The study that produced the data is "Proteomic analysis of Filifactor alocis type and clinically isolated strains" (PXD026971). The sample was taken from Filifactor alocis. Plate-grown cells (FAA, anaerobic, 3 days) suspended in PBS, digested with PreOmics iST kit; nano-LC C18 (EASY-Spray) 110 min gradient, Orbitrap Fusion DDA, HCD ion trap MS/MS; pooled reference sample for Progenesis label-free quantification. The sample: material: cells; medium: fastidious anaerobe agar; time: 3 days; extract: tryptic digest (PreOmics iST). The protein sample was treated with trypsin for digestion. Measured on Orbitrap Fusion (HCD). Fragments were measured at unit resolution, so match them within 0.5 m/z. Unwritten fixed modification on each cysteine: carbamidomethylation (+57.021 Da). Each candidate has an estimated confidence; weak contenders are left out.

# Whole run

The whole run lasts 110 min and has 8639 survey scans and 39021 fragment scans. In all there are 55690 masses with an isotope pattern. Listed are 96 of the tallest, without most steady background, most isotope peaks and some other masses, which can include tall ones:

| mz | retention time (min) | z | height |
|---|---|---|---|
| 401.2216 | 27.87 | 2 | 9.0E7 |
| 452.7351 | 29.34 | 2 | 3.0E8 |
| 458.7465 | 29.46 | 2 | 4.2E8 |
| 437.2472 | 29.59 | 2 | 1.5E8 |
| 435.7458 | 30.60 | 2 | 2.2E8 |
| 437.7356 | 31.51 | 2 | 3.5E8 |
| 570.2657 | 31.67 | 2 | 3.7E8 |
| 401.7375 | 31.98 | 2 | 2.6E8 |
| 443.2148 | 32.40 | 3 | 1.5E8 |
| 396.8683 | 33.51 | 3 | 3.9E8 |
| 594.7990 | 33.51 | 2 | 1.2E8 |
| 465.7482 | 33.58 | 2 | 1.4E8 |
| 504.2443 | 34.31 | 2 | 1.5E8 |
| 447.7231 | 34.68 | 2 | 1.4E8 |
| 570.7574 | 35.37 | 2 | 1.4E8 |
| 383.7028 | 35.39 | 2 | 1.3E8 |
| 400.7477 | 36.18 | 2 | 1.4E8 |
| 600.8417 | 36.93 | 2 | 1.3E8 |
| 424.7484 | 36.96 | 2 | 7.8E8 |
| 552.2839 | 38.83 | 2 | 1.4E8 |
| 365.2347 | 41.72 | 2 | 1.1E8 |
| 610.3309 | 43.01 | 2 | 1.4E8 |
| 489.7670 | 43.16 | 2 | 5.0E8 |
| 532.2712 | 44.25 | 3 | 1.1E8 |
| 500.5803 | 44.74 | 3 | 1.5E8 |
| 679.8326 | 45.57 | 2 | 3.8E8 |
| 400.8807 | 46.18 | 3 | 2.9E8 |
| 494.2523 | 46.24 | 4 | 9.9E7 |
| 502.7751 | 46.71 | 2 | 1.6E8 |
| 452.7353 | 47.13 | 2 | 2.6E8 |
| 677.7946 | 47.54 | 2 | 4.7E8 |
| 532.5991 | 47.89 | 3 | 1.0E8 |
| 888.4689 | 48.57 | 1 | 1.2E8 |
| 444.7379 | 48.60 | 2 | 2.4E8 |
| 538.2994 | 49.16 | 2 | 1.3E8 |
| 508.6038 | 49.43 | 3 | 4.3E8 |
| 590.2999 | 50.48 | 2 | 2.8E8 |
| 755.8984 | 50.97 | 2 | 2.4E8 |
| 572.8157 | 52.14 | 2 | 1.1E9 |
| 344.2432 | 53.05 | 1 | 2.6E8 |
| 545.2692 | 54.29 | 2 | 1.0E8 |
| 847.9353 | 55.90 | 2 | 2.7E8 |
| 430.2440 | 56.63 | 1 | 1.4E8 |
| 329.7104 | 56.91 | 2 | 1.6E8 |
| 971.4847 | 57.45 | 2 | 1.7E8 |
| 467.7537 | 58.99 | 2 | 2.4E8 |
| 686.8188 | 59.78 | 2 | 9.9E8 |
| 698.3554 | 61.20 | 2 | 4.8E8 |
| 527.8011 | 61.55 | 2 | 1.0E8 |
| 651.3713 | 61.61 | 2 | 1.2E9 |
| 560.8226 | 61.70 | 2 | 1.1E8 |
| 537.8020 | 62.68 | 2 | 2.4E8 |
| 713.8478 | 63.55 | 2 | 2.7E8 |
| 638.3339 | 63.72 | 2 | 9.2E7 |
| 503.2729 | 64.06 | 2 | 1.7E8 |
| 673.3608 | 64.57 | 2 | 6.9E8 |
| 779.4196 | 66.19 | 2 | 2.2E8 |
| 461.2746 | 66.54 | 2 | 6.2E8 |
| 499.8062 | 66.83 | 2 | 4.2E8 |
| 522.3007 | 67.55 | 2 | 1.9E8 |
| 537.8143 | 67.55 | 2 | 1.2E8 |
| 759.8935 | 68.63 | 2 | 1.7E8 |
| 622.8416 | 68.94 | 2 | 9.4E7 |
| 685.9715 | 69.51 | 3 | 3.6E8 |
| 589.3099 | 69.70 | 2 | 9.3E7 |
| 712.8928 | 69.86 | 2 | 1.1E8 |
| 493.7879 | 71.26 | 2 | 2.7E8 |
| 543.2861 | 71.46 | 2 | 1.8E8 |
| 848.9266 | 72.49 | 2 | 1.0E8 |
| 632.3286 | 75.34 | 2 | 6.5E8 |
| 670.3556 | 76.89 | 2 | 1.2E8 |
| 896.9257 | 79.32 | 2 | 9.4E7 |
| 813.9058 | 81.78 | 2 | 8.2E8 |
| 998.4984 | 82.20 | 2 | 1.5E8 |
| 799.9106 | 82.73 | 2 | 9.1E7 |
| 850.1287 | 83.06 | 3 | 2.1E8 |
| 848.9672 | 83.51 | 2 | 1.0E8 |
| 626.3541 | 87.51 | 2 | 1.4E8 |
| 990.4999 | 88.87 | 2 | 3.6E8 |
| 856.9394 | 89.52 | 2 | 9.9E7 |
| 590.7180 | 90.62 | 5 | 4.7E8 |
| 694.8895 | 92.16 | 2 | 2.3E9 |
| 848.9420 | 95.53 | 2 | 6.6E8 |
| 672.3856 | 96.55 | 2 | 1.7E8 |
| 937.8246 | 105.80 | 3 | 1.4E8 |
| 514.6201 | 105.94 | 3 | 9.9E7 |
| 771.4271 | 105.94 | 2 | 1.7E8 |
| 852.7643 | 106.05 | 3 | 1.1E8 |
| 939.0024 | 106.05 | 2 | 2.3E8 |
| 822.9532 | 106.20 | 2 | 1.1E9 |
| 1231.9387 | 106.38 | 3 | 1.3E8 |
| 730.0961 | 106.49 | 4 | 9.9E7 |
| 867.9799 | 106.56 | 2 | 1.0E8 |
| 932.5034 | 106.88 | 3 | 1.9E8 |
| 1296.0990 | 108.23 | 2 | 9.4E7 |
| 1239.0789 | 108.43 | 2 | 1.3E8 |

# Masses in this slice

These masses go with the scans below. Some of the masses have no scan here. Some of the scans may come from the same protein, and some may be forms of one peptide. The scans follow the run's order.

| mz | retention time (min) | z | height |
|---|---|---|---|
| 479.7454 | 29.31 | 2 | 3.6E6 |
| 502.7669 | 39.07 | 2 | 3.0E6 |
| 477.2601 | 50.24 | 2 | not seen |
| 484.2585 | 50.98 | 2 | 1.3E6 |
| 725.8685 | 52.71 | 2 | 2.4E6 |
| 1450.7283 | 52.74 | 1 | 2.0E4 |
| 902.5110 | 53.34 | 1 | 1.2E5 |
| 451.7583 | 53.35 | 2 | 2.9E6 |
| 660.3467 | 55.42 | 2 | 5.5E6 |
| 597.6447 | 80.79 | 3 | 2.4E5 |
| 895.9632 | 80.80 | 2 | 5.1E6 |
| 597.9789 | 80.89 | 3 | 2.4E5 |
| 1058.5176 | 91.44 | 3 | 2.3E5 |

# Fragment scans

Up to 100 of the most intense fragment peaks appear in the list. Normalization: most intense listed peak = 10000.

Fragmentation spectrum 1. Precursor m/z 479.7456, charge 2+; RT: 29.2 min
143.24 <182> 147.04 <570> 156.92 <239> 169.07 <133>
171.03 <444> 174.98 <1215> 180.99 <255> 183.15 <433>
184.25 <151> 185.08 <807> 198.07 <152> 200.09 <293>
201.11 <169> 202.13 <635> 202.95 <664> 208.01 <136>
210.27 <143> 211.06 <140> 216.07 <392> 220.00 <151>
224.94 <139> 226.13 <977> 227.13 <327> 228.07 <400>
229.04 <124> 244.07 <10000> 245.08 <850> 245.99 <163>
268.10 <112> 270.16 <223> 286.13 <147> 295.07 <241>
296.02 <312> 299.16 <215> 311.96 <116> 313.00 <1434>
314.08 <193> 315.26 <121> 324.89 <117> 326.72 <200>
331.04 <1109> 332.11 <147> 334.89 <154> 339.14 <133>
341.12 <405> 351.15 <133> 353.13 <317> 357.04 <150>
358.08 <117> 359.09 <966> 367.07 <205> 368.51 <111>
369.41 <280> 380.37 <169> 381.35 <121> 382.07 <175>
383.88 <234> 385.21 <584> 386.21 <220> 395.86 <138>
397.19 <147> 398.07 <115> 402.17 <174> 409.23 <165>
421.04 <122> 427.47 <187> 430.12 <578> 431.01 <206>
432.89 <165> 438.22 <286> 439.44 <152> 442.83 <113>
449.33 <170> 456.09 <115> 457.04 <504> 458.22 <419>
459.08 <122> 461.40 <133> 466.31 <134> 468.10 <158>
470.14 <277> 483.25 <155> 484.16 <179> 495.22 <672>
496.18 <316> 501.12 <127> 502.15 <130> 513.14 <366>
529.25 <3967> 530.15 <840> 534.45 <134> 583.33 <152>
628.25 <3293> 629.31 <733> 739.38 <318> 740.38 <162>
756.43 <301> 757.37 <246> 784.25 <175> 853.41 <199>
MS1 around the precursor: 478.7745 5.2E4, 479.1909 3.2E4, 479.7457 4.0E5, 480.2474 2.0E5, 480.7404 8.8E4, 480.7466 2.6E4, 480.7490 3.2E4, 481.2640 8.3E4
Fragment ions:
| m/z | ion |
|---|---|
| 147.04 | y1 |
| 244.07 | y2 |
| 359.09 | y3 |
| 529.25 | y5 |
| 628.25 | y6 |
| 756.43 | y7 |
| 202.95 | b2 |
| 331.04 | b3 |
| 430.12 | b4 |
| 226.13 | y2-18 |
| 341.12 | y3-18 |
| 739.38 | y7-17 |
| 185.08 | b2-18 |
| 313.00 | b3-18 |
| 174.98 | a2 |
| 431.01 | b4 M+1 |
| 530.15 | y5 M+1 |
| 629.31 | y6 M+1 |
| 740.38 | y7-17 M+1 |
Peptide candidates:
- DSQVAVDPK (0.99)

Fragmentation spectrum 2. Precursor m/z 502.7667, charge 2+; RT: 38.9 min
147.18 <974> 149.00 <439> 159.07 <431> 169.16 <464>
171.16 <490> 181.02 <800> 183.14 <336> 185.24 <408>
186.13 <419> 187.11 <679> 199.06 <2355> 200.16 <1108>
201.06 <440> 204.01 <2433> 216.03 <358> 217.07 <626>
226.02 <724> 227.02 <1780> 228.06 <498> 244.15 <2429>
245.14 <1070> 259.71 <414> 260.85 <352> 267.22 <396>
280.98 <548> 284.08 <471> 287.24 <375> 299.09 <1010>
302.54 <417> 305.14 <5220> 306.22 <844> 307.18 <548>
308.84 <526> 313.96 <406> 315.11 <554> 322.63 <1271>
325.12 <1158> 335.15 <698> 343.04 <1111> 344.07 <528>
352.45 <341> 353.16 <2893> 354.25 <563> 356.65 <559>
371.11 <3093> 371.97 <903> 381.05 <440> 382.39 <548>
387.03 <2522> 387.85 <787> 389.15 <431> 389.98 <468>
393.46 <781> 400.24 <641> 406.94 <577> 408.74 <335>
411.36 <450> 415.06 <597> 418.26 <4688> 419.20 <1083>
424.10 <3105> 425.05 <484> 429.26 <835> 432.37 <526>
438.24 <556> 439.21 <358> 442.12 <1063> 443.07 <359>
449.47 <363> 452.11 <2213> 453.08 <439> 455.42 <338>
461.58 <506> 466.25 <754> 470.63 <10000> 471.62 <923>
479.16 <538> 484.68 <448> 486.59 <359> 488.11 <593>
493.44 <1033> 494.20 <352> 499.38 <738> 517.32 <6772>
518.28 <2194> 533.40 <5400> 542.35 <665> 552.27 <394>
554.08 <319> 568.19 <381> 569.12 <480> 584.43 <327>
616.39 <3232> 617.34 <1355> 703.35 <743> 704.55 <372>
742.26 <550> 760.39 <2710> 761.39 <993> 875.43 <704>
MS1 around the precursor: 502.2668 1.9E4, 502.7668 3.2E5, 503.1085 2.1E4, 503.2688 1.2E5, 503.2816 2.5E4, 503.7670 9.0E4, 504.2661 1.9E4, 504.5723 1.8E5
Fragment ions:
| m/z | ion |
|---|---|
| 147.18 | y1 |
| 204.01 | y2 |
| 305.14 | y3 |
| 418.26 | y4 |
| 517.32 | y5 |
| 616.39 | y6 |
| 703.35 | y7 |
| 760.39 | y8 |
| 875.43 | y9 |
| 389.15 | b4 |
| 488.11 | b5 |
| 186.13 | y2-18 |
| 187.11 | y2-17 |
| 400.24 | y4-18 |
| 429.26 | y9-18(2+) |
| 227.02 | b2-18 |
| 284.08 | b3-18 |
| 371.11 | b4-18 |
| 217.07 | a2 |
| 371.97 | b4-18 M+1 |
| 419.20 | y4 M+1 |
| 518.28 | y5 M+1 |
| 617.34 | y6 M+1 |
| 704.55 | y7 M+1 |
| 761.39 | y8 M+1 |
Peptide candidates:
- EDGSVVLTGK (0.99)

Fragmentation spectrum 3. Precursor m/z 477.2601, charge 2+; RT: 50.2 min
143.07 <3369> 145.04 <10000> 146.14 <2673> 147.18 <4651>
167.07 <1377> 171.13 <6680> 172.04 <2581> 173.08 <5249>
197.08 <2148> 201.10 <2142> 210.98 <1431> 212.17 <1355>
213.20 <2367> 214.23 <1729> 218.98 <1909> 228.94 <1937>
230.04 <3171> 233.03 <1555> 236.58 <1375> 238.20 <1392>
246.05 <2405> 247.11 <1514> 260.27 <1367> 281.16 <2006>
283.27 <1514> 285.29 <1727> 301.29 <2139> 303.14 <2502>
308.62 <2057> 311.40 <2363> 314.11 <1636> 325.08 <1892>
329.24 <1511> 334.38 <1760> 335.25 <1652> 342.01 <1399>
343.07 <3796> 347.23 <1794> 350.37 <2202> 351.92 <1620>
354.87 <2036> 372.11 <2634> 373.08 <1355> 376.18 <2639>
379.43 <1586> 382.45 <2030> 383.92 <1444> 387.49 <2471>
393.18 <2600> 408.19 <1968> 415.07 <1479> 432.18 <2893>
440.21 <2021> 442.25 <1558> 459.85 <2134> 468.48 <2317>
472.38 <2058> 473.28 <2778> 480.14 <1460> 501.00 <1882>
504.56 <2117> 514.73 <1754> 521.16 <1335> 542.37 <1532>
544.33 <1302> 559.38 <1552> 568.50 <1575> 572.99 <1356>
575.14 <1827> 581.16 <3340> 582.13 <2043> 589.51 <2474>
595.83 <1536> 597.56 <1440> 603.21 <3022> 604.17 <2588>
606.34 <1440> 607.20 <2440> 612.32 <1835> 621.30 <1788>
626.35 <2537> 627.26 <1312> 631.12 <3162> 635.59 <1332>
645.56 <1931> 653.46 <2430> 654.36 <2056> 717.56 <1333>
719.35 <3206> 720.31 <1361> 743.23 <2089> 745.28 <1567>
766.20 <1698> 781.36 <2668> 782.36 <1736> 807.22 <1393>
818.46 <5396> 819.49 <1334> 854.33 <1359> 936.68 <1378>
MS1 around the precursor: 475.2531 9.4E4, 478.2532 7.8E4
Fragment ions:
| m/z | ion |
|---|---|
| 147.18 | y1 |
| 246.05 | y2 |
| 393.18 | y3 |
| 653.46 | y5 |
| 781.36 | y6 |
| 173.08 | b2 |
| 301.29 | b3 |
| 807.22 | b7 |
| 145.04 | a2 |
| 468.48 | precursor-18(2+) |
| 782.36 | y6 M+1 |
Peptide candidates:
- TAQLM[+15.9949]FVK (0.95)

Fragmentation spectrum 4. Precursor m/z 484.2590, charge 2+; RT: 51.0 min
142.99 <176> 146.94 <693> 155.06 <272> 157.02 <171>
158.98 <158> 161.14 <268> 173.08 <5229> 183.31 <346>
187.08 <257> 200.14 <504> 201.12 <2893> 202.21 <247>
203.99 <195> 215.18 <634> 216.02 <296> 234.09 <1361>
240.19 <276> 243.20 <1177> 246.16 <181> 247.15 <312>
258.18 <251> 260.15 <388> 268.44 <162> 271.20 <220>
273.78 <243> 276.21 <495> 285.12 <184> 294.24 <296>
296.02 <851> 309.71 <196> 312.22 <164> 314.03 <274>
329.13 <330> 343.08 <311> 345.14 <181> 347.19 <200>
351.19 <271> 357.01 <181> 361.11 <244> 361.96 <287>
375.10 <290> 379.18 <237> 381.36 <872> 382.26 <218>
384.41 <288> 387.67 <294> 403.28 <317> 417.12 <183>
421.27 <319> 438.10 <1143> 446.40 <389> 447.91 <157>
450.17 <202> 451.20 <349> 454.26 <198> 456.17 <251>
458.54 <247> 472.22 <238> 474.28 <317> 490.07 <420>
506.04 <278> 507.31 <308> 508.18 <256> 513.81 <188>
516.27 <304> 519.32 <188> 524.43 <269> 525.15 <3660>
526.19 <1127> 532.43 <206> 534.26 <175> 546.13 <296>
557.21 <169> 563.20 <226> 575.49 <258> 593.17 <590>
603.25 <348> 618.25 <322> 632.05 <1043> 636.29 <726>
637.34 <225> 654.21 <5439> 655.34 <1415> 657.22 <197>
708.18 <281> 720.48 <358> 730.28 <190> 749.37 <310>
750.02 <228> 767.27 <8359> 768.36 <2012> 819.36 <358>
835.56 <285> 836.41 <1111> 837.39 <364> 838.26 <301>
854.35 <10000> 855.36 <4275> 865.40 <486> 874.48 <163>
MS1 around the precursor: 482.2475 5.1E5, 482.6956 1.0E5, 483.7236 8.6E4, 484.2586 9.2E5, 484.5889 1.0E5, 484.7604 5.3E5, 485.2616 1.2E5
Fragment ions:
| m/z | ion |
|---|---|
| 146.94 | y1 |
| 234.09 | y2 |
| 438.10 | y4 |
| 525.15 | y5 |
| 654.21 | y6 |
| 767.27 | y7 |
| 854.35 | y8 |
| 201.12 | b2 |
| 314.03 | b3 |
| 636.29 | y6-18 |
| 749.37 | y7-18 |
| 836.41 | y8-18 |
| 296.02 | b3-18 |
| 173.08 | a2 |
| 526.19 | y5 M+1 |
| 637.34 | y6-18 M+1 |
| 655.34 | y6 M+1 |
| 768.36 | y7 M+1 |
| 855.36 | y8 M+1 |
Peptide candidates:
- ISIESGFSK (0.99)

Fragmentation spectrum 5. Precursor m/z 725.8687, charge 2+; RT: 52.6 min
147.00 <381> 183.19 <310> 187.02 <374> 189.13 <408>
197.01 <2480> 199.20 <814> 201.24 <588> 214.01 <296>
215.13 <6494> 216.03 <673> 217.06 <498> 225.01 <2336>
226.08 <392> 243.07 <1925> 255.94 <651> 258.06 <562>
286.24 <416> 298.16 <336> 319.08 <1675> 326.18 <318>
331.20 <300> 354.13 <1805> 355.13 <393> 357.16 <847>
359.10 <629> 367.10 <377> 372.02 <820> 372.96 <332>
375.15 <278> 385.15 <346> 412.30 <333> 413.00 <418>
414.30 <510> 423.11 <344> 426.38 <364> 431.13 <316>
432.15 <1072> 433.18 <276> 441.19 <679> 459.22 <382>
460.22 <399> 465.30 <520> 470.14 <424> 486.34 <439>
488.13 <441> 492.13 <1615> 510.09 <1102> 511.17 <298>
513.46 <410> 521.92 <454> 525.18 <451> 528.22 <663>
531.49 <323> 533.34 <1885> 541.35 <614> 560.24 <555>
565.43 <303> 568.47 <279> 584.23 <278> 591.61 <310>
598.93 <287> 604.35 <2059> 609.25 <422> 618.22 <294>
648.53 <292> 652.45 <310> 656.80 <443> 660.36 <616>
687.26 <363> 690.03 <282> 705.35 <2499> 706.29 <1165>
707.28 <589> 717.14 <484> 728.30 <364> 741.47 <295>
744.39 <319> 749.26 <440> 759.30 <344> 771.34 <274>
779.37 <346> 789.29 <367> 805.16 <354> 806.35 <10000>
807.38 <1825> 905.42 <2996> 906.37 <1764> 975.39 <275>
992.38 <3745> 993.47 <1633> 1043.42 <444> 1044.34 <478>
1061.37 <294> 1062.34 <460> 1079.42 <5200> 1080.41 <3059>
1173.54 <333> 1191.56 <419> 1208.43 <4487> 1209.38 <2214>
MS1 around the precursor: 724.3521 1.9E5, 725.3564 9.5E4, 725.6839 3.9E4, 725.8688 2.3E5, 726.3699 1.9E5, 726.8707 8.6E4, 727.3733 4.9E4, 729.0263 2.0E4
Fragment ions:
| m/z | ion |
|---|---|
| 147.00 | y1 |
| 319.08 | y3 |
| 432.15 | y4 |
| 533.34 | y5 |
| 604.35 | y6 |
| 705.35 | y7 |
| 806.35 | y8 |
| 905.42 | y9 |
| 992.38 | y10 |
| 1079.42 | y11 |
| 1208.43 | y12 |
| 243.07 | b2 |
| 372.02 | b3 |
| 459.22 | b4 |
| 687.26 | y7-18 |
| 789.29 | y8-17 |
| 975.39 | y10-17 |
| 1061.37 | y11-18 |
| 1191.56 | y12-17 |
| 225.01 | b2-18 |
| 354.13 | b3-18 |
| 441.19 | b4-18 |
| 528.22 | b5-18 |
| 728.30 | b7-18 |
| 215.13 | a2 |
| 431.13 | a4 |
| 355.13 | b3-18 M+1 |
| 433.18 | y4 M+1 |
| 706.29 | y7 M+1 |
| 807.38 | y8 M+1 |
| 906.37 | y9 M+1 |
| 993.47 | y10 M+1 |
| 1080.41 | y11 M+1 |
| 1209.38 | y12 M+1 |
Peptide candidates:
- EIESSVTTATLGDK (0.99)

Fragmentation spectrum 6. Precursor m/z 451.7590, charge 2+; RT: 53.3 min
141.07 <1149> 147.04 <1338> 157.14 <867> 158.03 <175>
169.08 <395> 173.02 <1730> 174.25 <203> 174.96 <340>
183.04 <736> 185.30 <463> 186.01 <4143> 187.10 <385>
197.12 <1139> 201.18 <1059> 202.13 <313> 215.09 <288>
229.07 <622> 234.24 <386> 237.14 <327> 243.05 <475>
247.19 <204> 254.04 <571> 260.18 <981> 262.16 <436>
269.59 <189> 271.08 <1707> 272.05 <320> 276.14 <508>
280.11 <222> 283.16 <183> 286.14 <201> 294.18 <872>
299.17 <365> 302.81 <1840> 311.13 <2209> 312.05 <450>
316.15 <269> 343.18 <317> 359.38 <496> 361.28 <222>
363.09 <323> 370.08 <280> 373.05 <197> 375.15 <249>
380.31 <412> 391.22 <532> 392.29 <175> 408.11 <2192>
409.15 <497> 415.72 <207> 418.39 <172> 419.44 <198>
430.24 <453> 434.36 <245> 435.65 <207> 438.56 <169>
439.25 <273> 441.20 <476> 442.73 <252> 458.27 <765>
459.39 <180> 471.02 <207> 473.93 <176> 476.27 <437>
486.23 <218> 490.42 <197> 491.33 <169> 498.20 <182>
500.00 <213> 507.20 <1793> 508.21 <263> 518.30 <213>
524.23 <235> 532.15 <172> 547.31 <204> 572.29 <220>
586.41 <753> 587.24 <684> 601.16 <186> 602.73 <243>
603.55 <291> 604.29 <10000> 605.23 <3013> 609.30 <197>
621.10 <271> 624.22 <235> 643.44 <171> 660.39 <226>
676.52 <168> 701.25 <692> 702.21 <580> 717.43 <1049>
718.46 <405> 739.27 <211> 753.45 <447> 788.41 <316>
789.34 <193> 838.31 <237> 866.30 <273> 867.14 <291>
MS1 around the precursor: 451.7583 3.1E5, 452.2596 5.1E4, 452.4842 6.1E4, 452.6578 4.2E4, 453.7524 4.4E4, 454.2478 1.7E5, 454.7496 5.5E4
Fragment ions:
| m/z | ion |
|---|---|
| 147.04 | y1 |
| 294.18 | y2 |
| 408.11 | y3 |
| 507.20 | y4 |
| 604.29 | y5 |
| 302.81 | y5(2+) |
| 717.43 | y6 |
| 788.41 | y7 |
| 186.01 | b3 |
| 299.17 | b4 |
| 609.30 | b7 |
| 276.14 | y2-18 |
| 739.27 | b8-17 |
| 271.08 | a4 |
| 409.15 | y3 M+1 |
| 508.21 | y4 M+1 |
| 605.23 | y5 M+1 |
| 718.46 | y6 M+1 |
| 789.34 | y7 M+1 |
Peptide candidates:
- GGALPVNFK (0.99)

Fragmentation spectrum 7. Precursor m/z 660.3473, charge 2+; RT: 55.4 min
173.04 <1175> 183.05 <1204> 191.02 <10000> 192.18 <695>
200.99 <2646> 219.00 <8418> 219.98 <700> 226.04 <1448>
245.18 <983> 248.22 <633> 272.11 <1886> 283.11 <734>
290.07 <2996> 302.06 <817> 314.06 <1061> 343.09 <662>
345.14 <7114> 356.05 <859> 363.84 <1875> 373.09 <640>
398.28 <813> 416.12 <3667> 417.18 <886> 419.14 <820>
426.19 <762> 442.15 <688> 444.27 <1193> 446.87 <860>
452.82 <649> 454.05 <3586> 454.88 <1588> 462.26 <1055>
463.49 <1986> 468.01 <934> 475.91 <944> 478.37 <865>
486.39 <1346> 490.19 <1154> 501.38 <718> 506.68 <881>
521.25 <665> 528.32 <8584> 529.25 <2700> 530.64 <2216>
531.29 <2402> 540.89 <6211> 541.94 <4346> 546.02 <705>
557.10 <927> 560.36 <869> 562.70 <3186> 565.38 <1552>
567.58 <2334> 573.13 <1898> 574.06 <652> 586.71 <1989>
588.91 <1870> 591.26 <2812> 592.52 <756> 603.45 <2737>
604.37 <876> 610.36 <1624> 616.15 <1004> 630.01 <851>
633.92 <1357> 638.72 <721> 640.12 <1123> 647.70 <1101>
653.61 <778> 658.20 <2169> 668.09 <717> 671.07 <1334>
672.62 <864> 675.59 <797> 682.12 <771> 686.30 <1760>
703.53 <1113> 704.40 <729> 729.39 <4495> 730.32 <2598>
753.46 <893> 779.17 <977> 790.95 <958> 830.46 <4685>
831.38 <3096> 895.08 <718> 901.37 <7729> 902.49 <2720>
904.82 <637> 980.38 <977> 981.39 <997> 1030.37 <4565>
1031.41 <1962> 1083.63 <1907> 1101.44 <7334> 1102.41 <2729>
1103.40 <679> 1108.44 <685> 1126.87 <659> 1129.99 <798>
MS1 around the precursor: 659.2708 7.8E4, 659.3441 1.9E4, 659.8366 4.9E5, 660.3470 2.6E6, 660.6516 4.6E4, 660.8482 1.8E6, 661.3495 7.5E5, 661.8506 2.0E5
Fragment ions:
| m/z | ion |
|---|---|
| 248.22 | y2 |
| 345.14 | y3 |
| 416.12 | y4 |
| 658.20 | y6 |
| 729.39 | y7 |
| 830.46 | y8 |
| 901.37 | y9 |
| 1030.37 | y10 |
| 1101.44 | y11 |
| 219.00 | b2 |
| 290.07 | b3 |
| 419.14 | b4 |
| 490.19 | b5 |
| 591.26 | b6 |
| 200.99 | b2-18 |
| 272.11 | b3-18 |
| 573.13 | b6-18 |
| 191.02 | a2 |
| 417.18 | y4 M+1 |
| 574.06 | b6-18 M+1 |
| 730.32 | y7 M+1 |
| 831.38 | y8 M+1 |
| 902.49 | y9 M+1 |
| 1031.41 | y10 M+1 |
| 1102.41 | y11 M+1 |
Peptide candidates:
- AFAEATAELAPTK (0.99)

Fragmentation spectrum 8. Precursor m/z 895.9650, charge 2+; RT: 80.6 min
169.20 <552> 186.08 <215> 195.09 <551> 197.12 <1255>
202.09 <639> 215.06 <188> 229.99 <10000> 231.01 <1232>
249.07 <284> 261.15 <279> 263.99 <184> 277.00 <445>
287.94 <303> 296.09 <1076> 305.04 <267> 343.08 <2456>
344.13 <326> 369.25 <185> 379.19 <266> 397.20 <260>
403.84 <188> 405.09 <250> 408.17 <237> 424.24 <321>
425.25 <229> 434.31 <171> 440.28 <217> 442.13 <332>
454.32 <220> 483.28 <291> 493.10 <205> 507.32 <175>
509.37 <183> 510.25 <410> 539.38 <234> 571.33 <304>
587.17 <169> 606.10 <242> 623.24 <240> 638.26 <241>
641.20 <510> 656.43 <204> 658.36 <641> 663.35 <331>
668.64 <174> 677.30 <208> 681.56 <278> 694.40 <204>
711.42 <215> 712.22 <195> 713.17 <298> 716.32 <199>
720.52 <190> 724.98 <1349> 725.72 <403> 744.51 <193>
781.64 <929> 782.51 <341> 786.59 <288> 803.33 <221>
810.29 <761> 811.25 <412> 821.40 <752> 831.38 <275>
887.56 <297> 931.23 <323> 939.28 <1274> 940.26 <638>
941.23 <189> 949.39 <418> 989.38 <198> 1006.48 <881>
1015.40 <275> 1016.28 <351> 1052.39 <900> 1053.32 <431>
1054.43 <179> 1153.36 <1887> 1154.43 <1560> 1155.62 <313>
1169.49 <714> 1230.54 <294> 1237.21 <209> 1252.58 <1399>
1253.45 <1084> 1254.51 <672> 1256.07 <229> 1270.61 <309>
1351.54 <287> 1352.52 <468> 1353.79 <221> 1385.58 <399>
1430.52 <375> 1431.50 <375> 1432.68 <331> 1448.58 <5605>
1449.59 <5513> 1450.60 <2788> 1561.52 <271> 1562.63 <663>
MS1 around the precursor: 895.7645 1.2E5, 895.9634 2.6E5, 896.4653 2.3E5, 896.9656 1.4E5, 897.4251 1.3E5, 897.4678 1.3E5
Fragment ions:
| m/z | ion |
|---|---|
| 305.04 | y3 |
| 810.29 | y7 |
| 939.28 | y8 |
| 1052.39 | y9 |
| 1153.36 | y10 |
| 1252.58 | y11 |
| 1351.54 | y12 |
| 1448.58 | y13 |
| 724.98 | y13(2+) |
| 781.64 | y14(2+) |
| 229.99 | b2 |
| 343.08 | b3 |
| 440.28 | b4 |
| 638.26 | b6 |
| 1430.52 | y13-18 |
| 1431.50 | y13-17 |
| 202.09 | a2 |
| 711.42 | a7 |
| 811.25 | y7 M+1 |
| 940.26 | y8 M+1 |
| 1053.32 | y9 M+1 |
| 1154.43 | y10 M+1 |
| 1253.45 | y11 M+1 |
| 1432.68 | y13-17 M+1 |
| 1449.59 | y13 M+1 |
Peptide candidates:
- TQIPVVTLEFNDEGTK (0.99)

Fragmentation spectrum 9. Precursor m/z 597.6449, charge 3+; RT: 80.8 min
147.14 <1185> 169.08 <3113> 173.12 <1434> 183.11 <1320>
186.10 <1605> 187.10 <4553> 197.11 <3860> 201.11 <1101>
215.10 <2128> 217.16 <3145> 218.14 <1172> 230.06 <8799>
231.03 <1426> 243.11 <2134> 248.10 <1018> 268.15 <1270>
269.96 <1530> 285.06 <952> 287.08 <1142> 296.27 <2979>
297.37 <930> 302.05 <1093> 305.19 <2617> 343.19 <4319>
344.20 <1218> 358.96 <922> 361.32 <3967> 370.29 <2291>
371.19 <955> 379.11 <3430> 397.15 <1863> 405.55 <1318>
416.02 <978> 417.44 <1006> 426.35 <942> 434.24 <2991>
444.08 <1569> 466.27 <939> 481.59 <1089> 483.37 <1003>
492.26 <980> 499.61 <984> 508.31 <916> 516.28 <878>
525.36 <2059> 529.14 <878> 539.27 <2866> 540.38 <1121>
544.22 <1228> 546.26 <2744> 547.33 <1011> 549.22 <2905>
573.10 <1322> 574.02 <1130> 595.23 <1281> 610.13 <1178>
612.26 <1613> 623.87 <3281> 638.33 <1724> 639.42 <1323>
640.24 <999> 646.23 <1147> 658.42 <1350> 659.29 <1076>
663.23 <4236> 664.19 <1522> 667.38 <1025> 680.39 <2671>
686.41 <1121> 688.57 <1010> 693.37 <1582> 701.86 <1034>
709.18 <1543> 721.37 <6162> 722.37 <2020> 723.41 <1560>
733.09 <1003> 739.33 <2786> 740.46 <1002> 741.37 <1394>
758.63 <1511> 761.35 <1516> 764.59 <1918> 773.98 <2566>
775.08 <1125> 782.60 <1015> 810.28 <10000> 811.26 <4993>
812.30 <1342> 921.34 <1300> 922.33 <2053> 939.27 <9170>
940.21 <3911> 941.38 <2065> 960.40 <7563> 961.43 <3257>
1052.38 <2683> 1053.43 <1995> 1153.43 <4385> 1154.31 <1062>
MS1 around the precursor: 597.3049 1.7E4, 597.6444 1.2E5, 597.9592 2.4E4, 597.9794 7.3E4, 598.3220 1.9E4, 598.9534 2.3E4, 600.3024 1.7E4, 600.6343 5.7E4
Same neutral mass as scan 8, in a different charge state and at about the same time. Shared peaks include scan 8's b2, b3, b6, y3, y7, y8, y9 and y10.
Fragment ions:
| m/z | ion |
|---|---|
| 147.14 | y1 |
| 248.10 | y2 |
| 305.19 | y3 |
| 434.24 | y4 |
| 549.22 | y5 |
| 663.23 | y6 |
| 810.28 | y7 |
| 939.27 | y8 |
| 1052.38 | y9 |
| 1153.43 | y10 |
| 230.06 | b2 |
| 343.19 | b3 |
| 539.27 | b5 |
| 638.33 | b6 |
| 739.33 | b7 |
| 287.08 | y3-18 |
| 646.23 | y6-17 |
| 721.37 | b7-18 |
| 540.38 | b5 M+1 |
| 664.19 | y6 M+1 |
| 740.46 | b7 M+1 |
| 811.26 | y7 M+1 |
| 940.21 | y8 M+1 |
| 1053.43 | y9 M+1 |
| 1154.31 | y10 M+1 |
Peptide candidates:
- TQIPVVTLEFNDEGTK (0.99)

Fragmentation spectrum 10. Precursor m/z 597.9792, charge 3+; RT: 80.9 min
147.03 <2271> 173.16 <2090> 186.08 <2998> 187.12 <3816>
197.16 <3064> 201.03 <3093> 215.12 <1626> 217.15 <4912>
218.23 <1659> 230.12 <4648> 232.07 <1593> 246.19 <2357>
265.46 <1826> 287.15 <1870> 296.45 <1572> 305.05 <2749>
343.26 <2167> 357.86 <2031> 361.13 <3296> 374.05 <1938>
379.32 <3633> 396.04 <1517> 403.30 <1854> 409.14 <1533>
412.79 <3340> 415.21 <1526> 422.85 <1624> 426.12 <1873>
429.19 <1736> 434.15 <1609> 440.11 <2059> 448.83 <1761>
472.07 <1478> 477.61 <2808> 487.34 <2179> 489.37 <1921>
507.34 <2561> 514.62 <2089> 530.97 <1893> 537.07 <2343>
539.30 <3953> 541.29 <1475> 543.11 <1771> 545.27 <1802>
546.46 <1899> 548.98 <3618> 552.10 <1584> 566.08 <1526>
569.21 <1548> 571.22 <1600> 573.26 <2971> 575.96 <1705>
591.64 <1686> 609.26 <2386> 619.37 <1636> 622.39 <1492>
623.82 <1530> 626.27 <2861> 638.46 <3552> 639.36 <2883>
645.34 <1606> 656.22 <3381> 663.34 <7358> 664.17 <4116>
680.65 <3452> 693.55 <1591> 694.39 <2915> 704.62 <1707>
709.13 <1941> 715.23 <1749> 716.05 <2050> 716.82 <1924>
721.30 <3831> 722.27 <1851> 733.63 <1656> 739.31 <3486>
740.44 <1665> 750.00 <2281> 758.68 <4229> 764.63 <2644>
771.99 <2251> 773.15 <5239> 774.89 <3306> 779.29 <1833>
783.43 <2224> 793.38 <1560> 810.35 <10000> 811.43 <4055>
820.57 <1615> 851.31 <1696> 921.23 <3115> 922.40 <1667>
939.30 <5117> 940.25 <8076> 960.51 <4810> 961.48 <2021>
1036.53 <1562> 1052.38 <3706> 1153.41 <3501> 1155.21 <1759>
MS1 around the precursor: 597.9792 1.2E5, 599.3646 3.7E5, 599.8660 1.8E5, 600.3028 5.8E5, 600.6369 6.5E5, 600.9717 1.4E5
Fragment ions:
| m/z | ion |
|---|---|
| 147.03 | y1 |
| 305.05 | y3 |
| 434.15 | y4 |
| 548.98 | y5 |
| 663.34 | y6 |
| 810.35 | y7 |
| 939.30 | y8 |
| 1052.38 | y9 |
| 1153.41 | y10 |
| 230.12 | b2 |
| 343.26 | b3 |
| 440.11 | b4 |
| 539.30 | b5 |
| 638.46 | b6 |
| 739.31 | b7 |
| 287.15 | y3-18 |
| 664.17 | y6 M+1 |
| 740.44 | b7 M+1 |
| 811.43 | y7 M+1 |
Peptide candidates:
- TQIPVVTLEFNDEGTK at M+1 (0.99)

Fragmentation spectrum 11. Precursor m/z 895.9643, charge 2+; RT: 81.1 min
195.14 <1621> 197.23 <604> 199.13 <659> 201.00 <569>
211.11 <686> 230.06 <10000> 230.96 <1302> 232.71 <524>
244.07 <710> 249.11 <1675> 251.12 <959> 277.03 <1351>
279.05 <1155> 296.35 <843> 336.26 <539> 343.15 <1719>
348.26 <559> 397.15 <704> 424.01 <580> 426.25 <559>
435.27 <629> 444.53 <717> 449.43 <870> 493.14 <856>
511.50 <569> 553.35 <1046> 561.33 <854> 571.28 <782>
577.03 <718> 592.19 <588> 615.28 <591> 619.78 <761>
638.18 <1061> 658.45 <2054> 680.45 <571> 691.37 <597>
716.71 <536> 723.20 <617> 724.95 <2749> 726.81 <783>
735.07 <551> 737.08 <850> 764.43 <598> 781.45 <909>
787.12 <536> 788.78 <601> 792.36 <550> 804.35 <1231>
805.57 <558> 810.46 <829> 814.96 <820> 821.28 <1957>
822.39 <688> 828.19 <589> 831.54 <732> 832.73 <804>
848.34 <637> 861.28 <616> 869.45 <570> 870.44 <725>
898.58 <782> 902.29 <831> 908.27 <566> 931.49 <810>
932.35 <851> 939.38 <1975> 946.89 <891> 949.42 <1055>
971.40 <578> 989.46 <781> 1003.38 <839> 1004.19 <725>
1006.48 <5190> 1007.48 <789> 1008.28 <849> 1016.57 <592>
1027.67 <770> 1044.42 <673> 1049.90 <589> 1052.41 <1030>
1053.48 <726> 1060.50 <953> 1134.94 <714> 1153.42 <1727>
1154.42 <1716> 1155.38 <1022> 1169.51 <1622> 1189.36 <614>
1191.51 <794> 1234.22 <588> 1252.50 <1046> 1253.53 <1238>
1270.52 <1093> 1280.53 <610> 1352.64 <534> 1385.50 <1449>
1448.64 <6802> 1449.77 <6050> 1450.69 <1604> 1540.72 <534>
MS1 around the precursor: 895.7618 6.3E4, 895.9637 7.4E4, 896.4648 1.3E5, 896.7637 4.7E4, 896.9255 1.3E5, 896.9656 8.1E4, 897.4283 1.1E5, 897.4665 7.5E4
The same neutral mass as scan 9, in a different charge state and at about the same time. Shared peaks include scan 9's b2, b3, b6, y7, y8, y9 and y10.
Fragment ions:
| m/z | ion |
|---|---|
| 810.46 | y7 |
| 939.38 | y8 |
| 1052.41 | y9 |
| 1153.42 | y10 |
| 1252.50 | y11 |
| 1448.64 | y13 |
| 724.95 | y13(2+) |
| 781.45 | y14(2+) |
| 230.06 | b2 |
| 343.15 | b3 |
| 638.18 | b6 |
| 792.36 | y7-18 |
| 1053.48 | y9 M+1 |
| 1449.77 | y13 M+1 |
Peptide candidates:
- TQIPVVTLEFNDEGTK (0.90)

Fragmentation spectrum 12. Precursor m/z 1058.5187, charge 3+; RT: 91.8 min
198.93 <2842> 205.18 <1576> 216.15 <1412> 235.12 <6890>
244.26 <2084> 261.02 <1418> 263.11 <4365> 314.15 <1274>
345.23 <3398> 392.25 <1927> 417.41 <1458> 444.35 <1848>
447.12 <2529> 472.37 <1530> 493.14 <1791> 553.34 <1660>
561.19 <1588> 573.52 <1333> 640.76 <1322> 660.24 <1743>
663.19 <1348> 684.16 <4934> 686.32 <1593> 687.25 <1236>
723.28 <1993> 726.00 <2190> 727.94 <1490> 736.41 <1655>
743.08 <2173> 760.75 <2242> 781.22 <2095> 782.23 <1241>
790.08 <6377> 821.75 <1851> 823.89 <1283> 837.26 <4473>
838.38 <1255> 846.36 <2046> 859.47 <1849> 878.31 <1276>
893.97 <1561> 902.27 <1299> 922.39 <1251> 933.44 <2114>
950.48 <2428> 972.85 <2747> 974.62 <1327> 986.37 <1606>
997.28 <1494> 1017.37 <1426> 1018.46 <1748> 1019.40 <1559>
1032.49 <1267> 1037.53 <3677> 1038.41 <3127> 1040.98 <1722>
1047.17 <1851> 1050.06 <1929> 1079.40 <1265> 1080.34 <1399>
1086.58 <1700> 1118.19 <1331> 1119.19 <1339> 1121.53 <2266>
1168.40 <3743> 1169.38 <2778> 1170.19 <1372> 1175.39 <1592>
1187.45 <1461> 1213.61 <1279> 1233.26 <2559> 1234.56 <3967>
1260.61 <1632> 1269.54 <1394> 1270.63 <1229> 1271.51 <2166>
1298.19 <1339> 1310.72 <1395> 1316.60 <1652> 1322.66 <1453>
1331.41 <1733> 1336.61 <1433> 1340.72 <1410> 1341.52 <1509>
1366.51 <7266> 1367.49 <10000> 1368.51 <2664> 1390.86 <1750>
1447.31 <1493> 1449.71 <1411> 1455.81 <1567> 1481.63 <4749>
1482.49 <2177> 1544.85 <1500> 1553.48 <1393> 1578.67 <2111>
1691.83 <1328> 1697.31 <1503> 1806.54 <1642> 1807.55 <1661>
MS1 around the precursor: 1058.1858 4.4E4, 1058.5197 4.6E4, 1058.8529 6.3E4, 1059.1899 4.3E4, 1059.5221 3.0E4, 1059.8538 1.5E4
Fragment ions:
| m/z | ion |
|---|---|
| 261.02 | y2 |
| 447.12 | y4 |
| 837.26 | y7 |
| 950.48 | y8 |
| 1037.53 | y9 |
| 1269.54 | y11 |
| 1366.51 | y12 |
| 684.16 | y12(2+) |
| 1481.63 | y13 |
| 1340.72 | y23(2+) |
| 1455.81 | y25(2+) |
| 263.11 | b2 |
| 392.25 | b3 |
| 493.14 | b4 |
| 1121.53 | b9 |
| 561.19 | b9(2+) |
| 1234.56 | b10 |
| 1449.71 | b12 |
| 1578.67 | b13 |
| 790.08 | b13(2+) |
| 1691.83 | b14 |
| 846.36 | b14(2+) |
| 933.44 | y8-17 |
| 1298.19 | b22-18(2+) |
| 235.12 | a2 |
| 723.28 | y6 or b6 |
| 1168.40 | y10 or b20(2+) |
| 838.38 | y7 M+1 |
| 1270.63 | y11 M+1 |
| 1482.49 | y13 M+1 |
Peptide candidates:
- YVETTEIREITNEIDPTMSINYLGENK at M+1 (0.99)

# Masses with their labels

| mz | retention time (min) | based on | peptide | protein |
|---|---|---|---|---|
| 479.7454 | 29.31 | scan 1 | DSQVAVDPK | secD |
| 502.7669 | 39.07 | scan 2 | EDGSVVLTGK | secD |
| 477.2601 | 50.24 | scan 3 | TAQLM[+15.9949]FVK | secD |
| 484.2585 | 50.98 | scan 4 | ISIESGFSK | secD |
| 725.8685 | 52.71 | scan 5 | EIESSVTTATLGDK | secD |
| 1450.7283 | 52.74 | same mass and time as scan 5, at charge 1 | EIESSVTTATLGDK | secD |
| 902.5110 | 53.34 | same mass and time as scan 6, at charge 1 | GGALPVNFK | secD |
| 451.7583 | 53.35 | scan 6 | GGALPVNFK | secD |
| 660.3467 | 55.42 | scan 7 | AFAEATAELAPTK | secD |
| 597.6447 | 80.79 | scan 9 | TQIPVVTLEFNDEGTK | secD |
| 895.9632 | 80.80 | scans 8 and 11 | TQIPVVTLEFNDEGTK | secD |
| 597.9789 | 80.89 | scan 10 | TQIPVVTLEFNDEGTK at M+1 | secD |
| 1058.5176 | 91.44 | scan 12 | YVETTEIREITNEIDPTMSINYLGENK at M+1 | secD |

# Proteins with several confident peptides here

- Scans 1, 2, 3, 4, 5, 6, 7, 8, 9, 10, 11 and 12: 9 peptides of Multifunctional fusion protein (secD, E8RKA1). These scans cover residues 122-139, 143-180, 226-248, 339-347 and 476-502 of its 713 residues.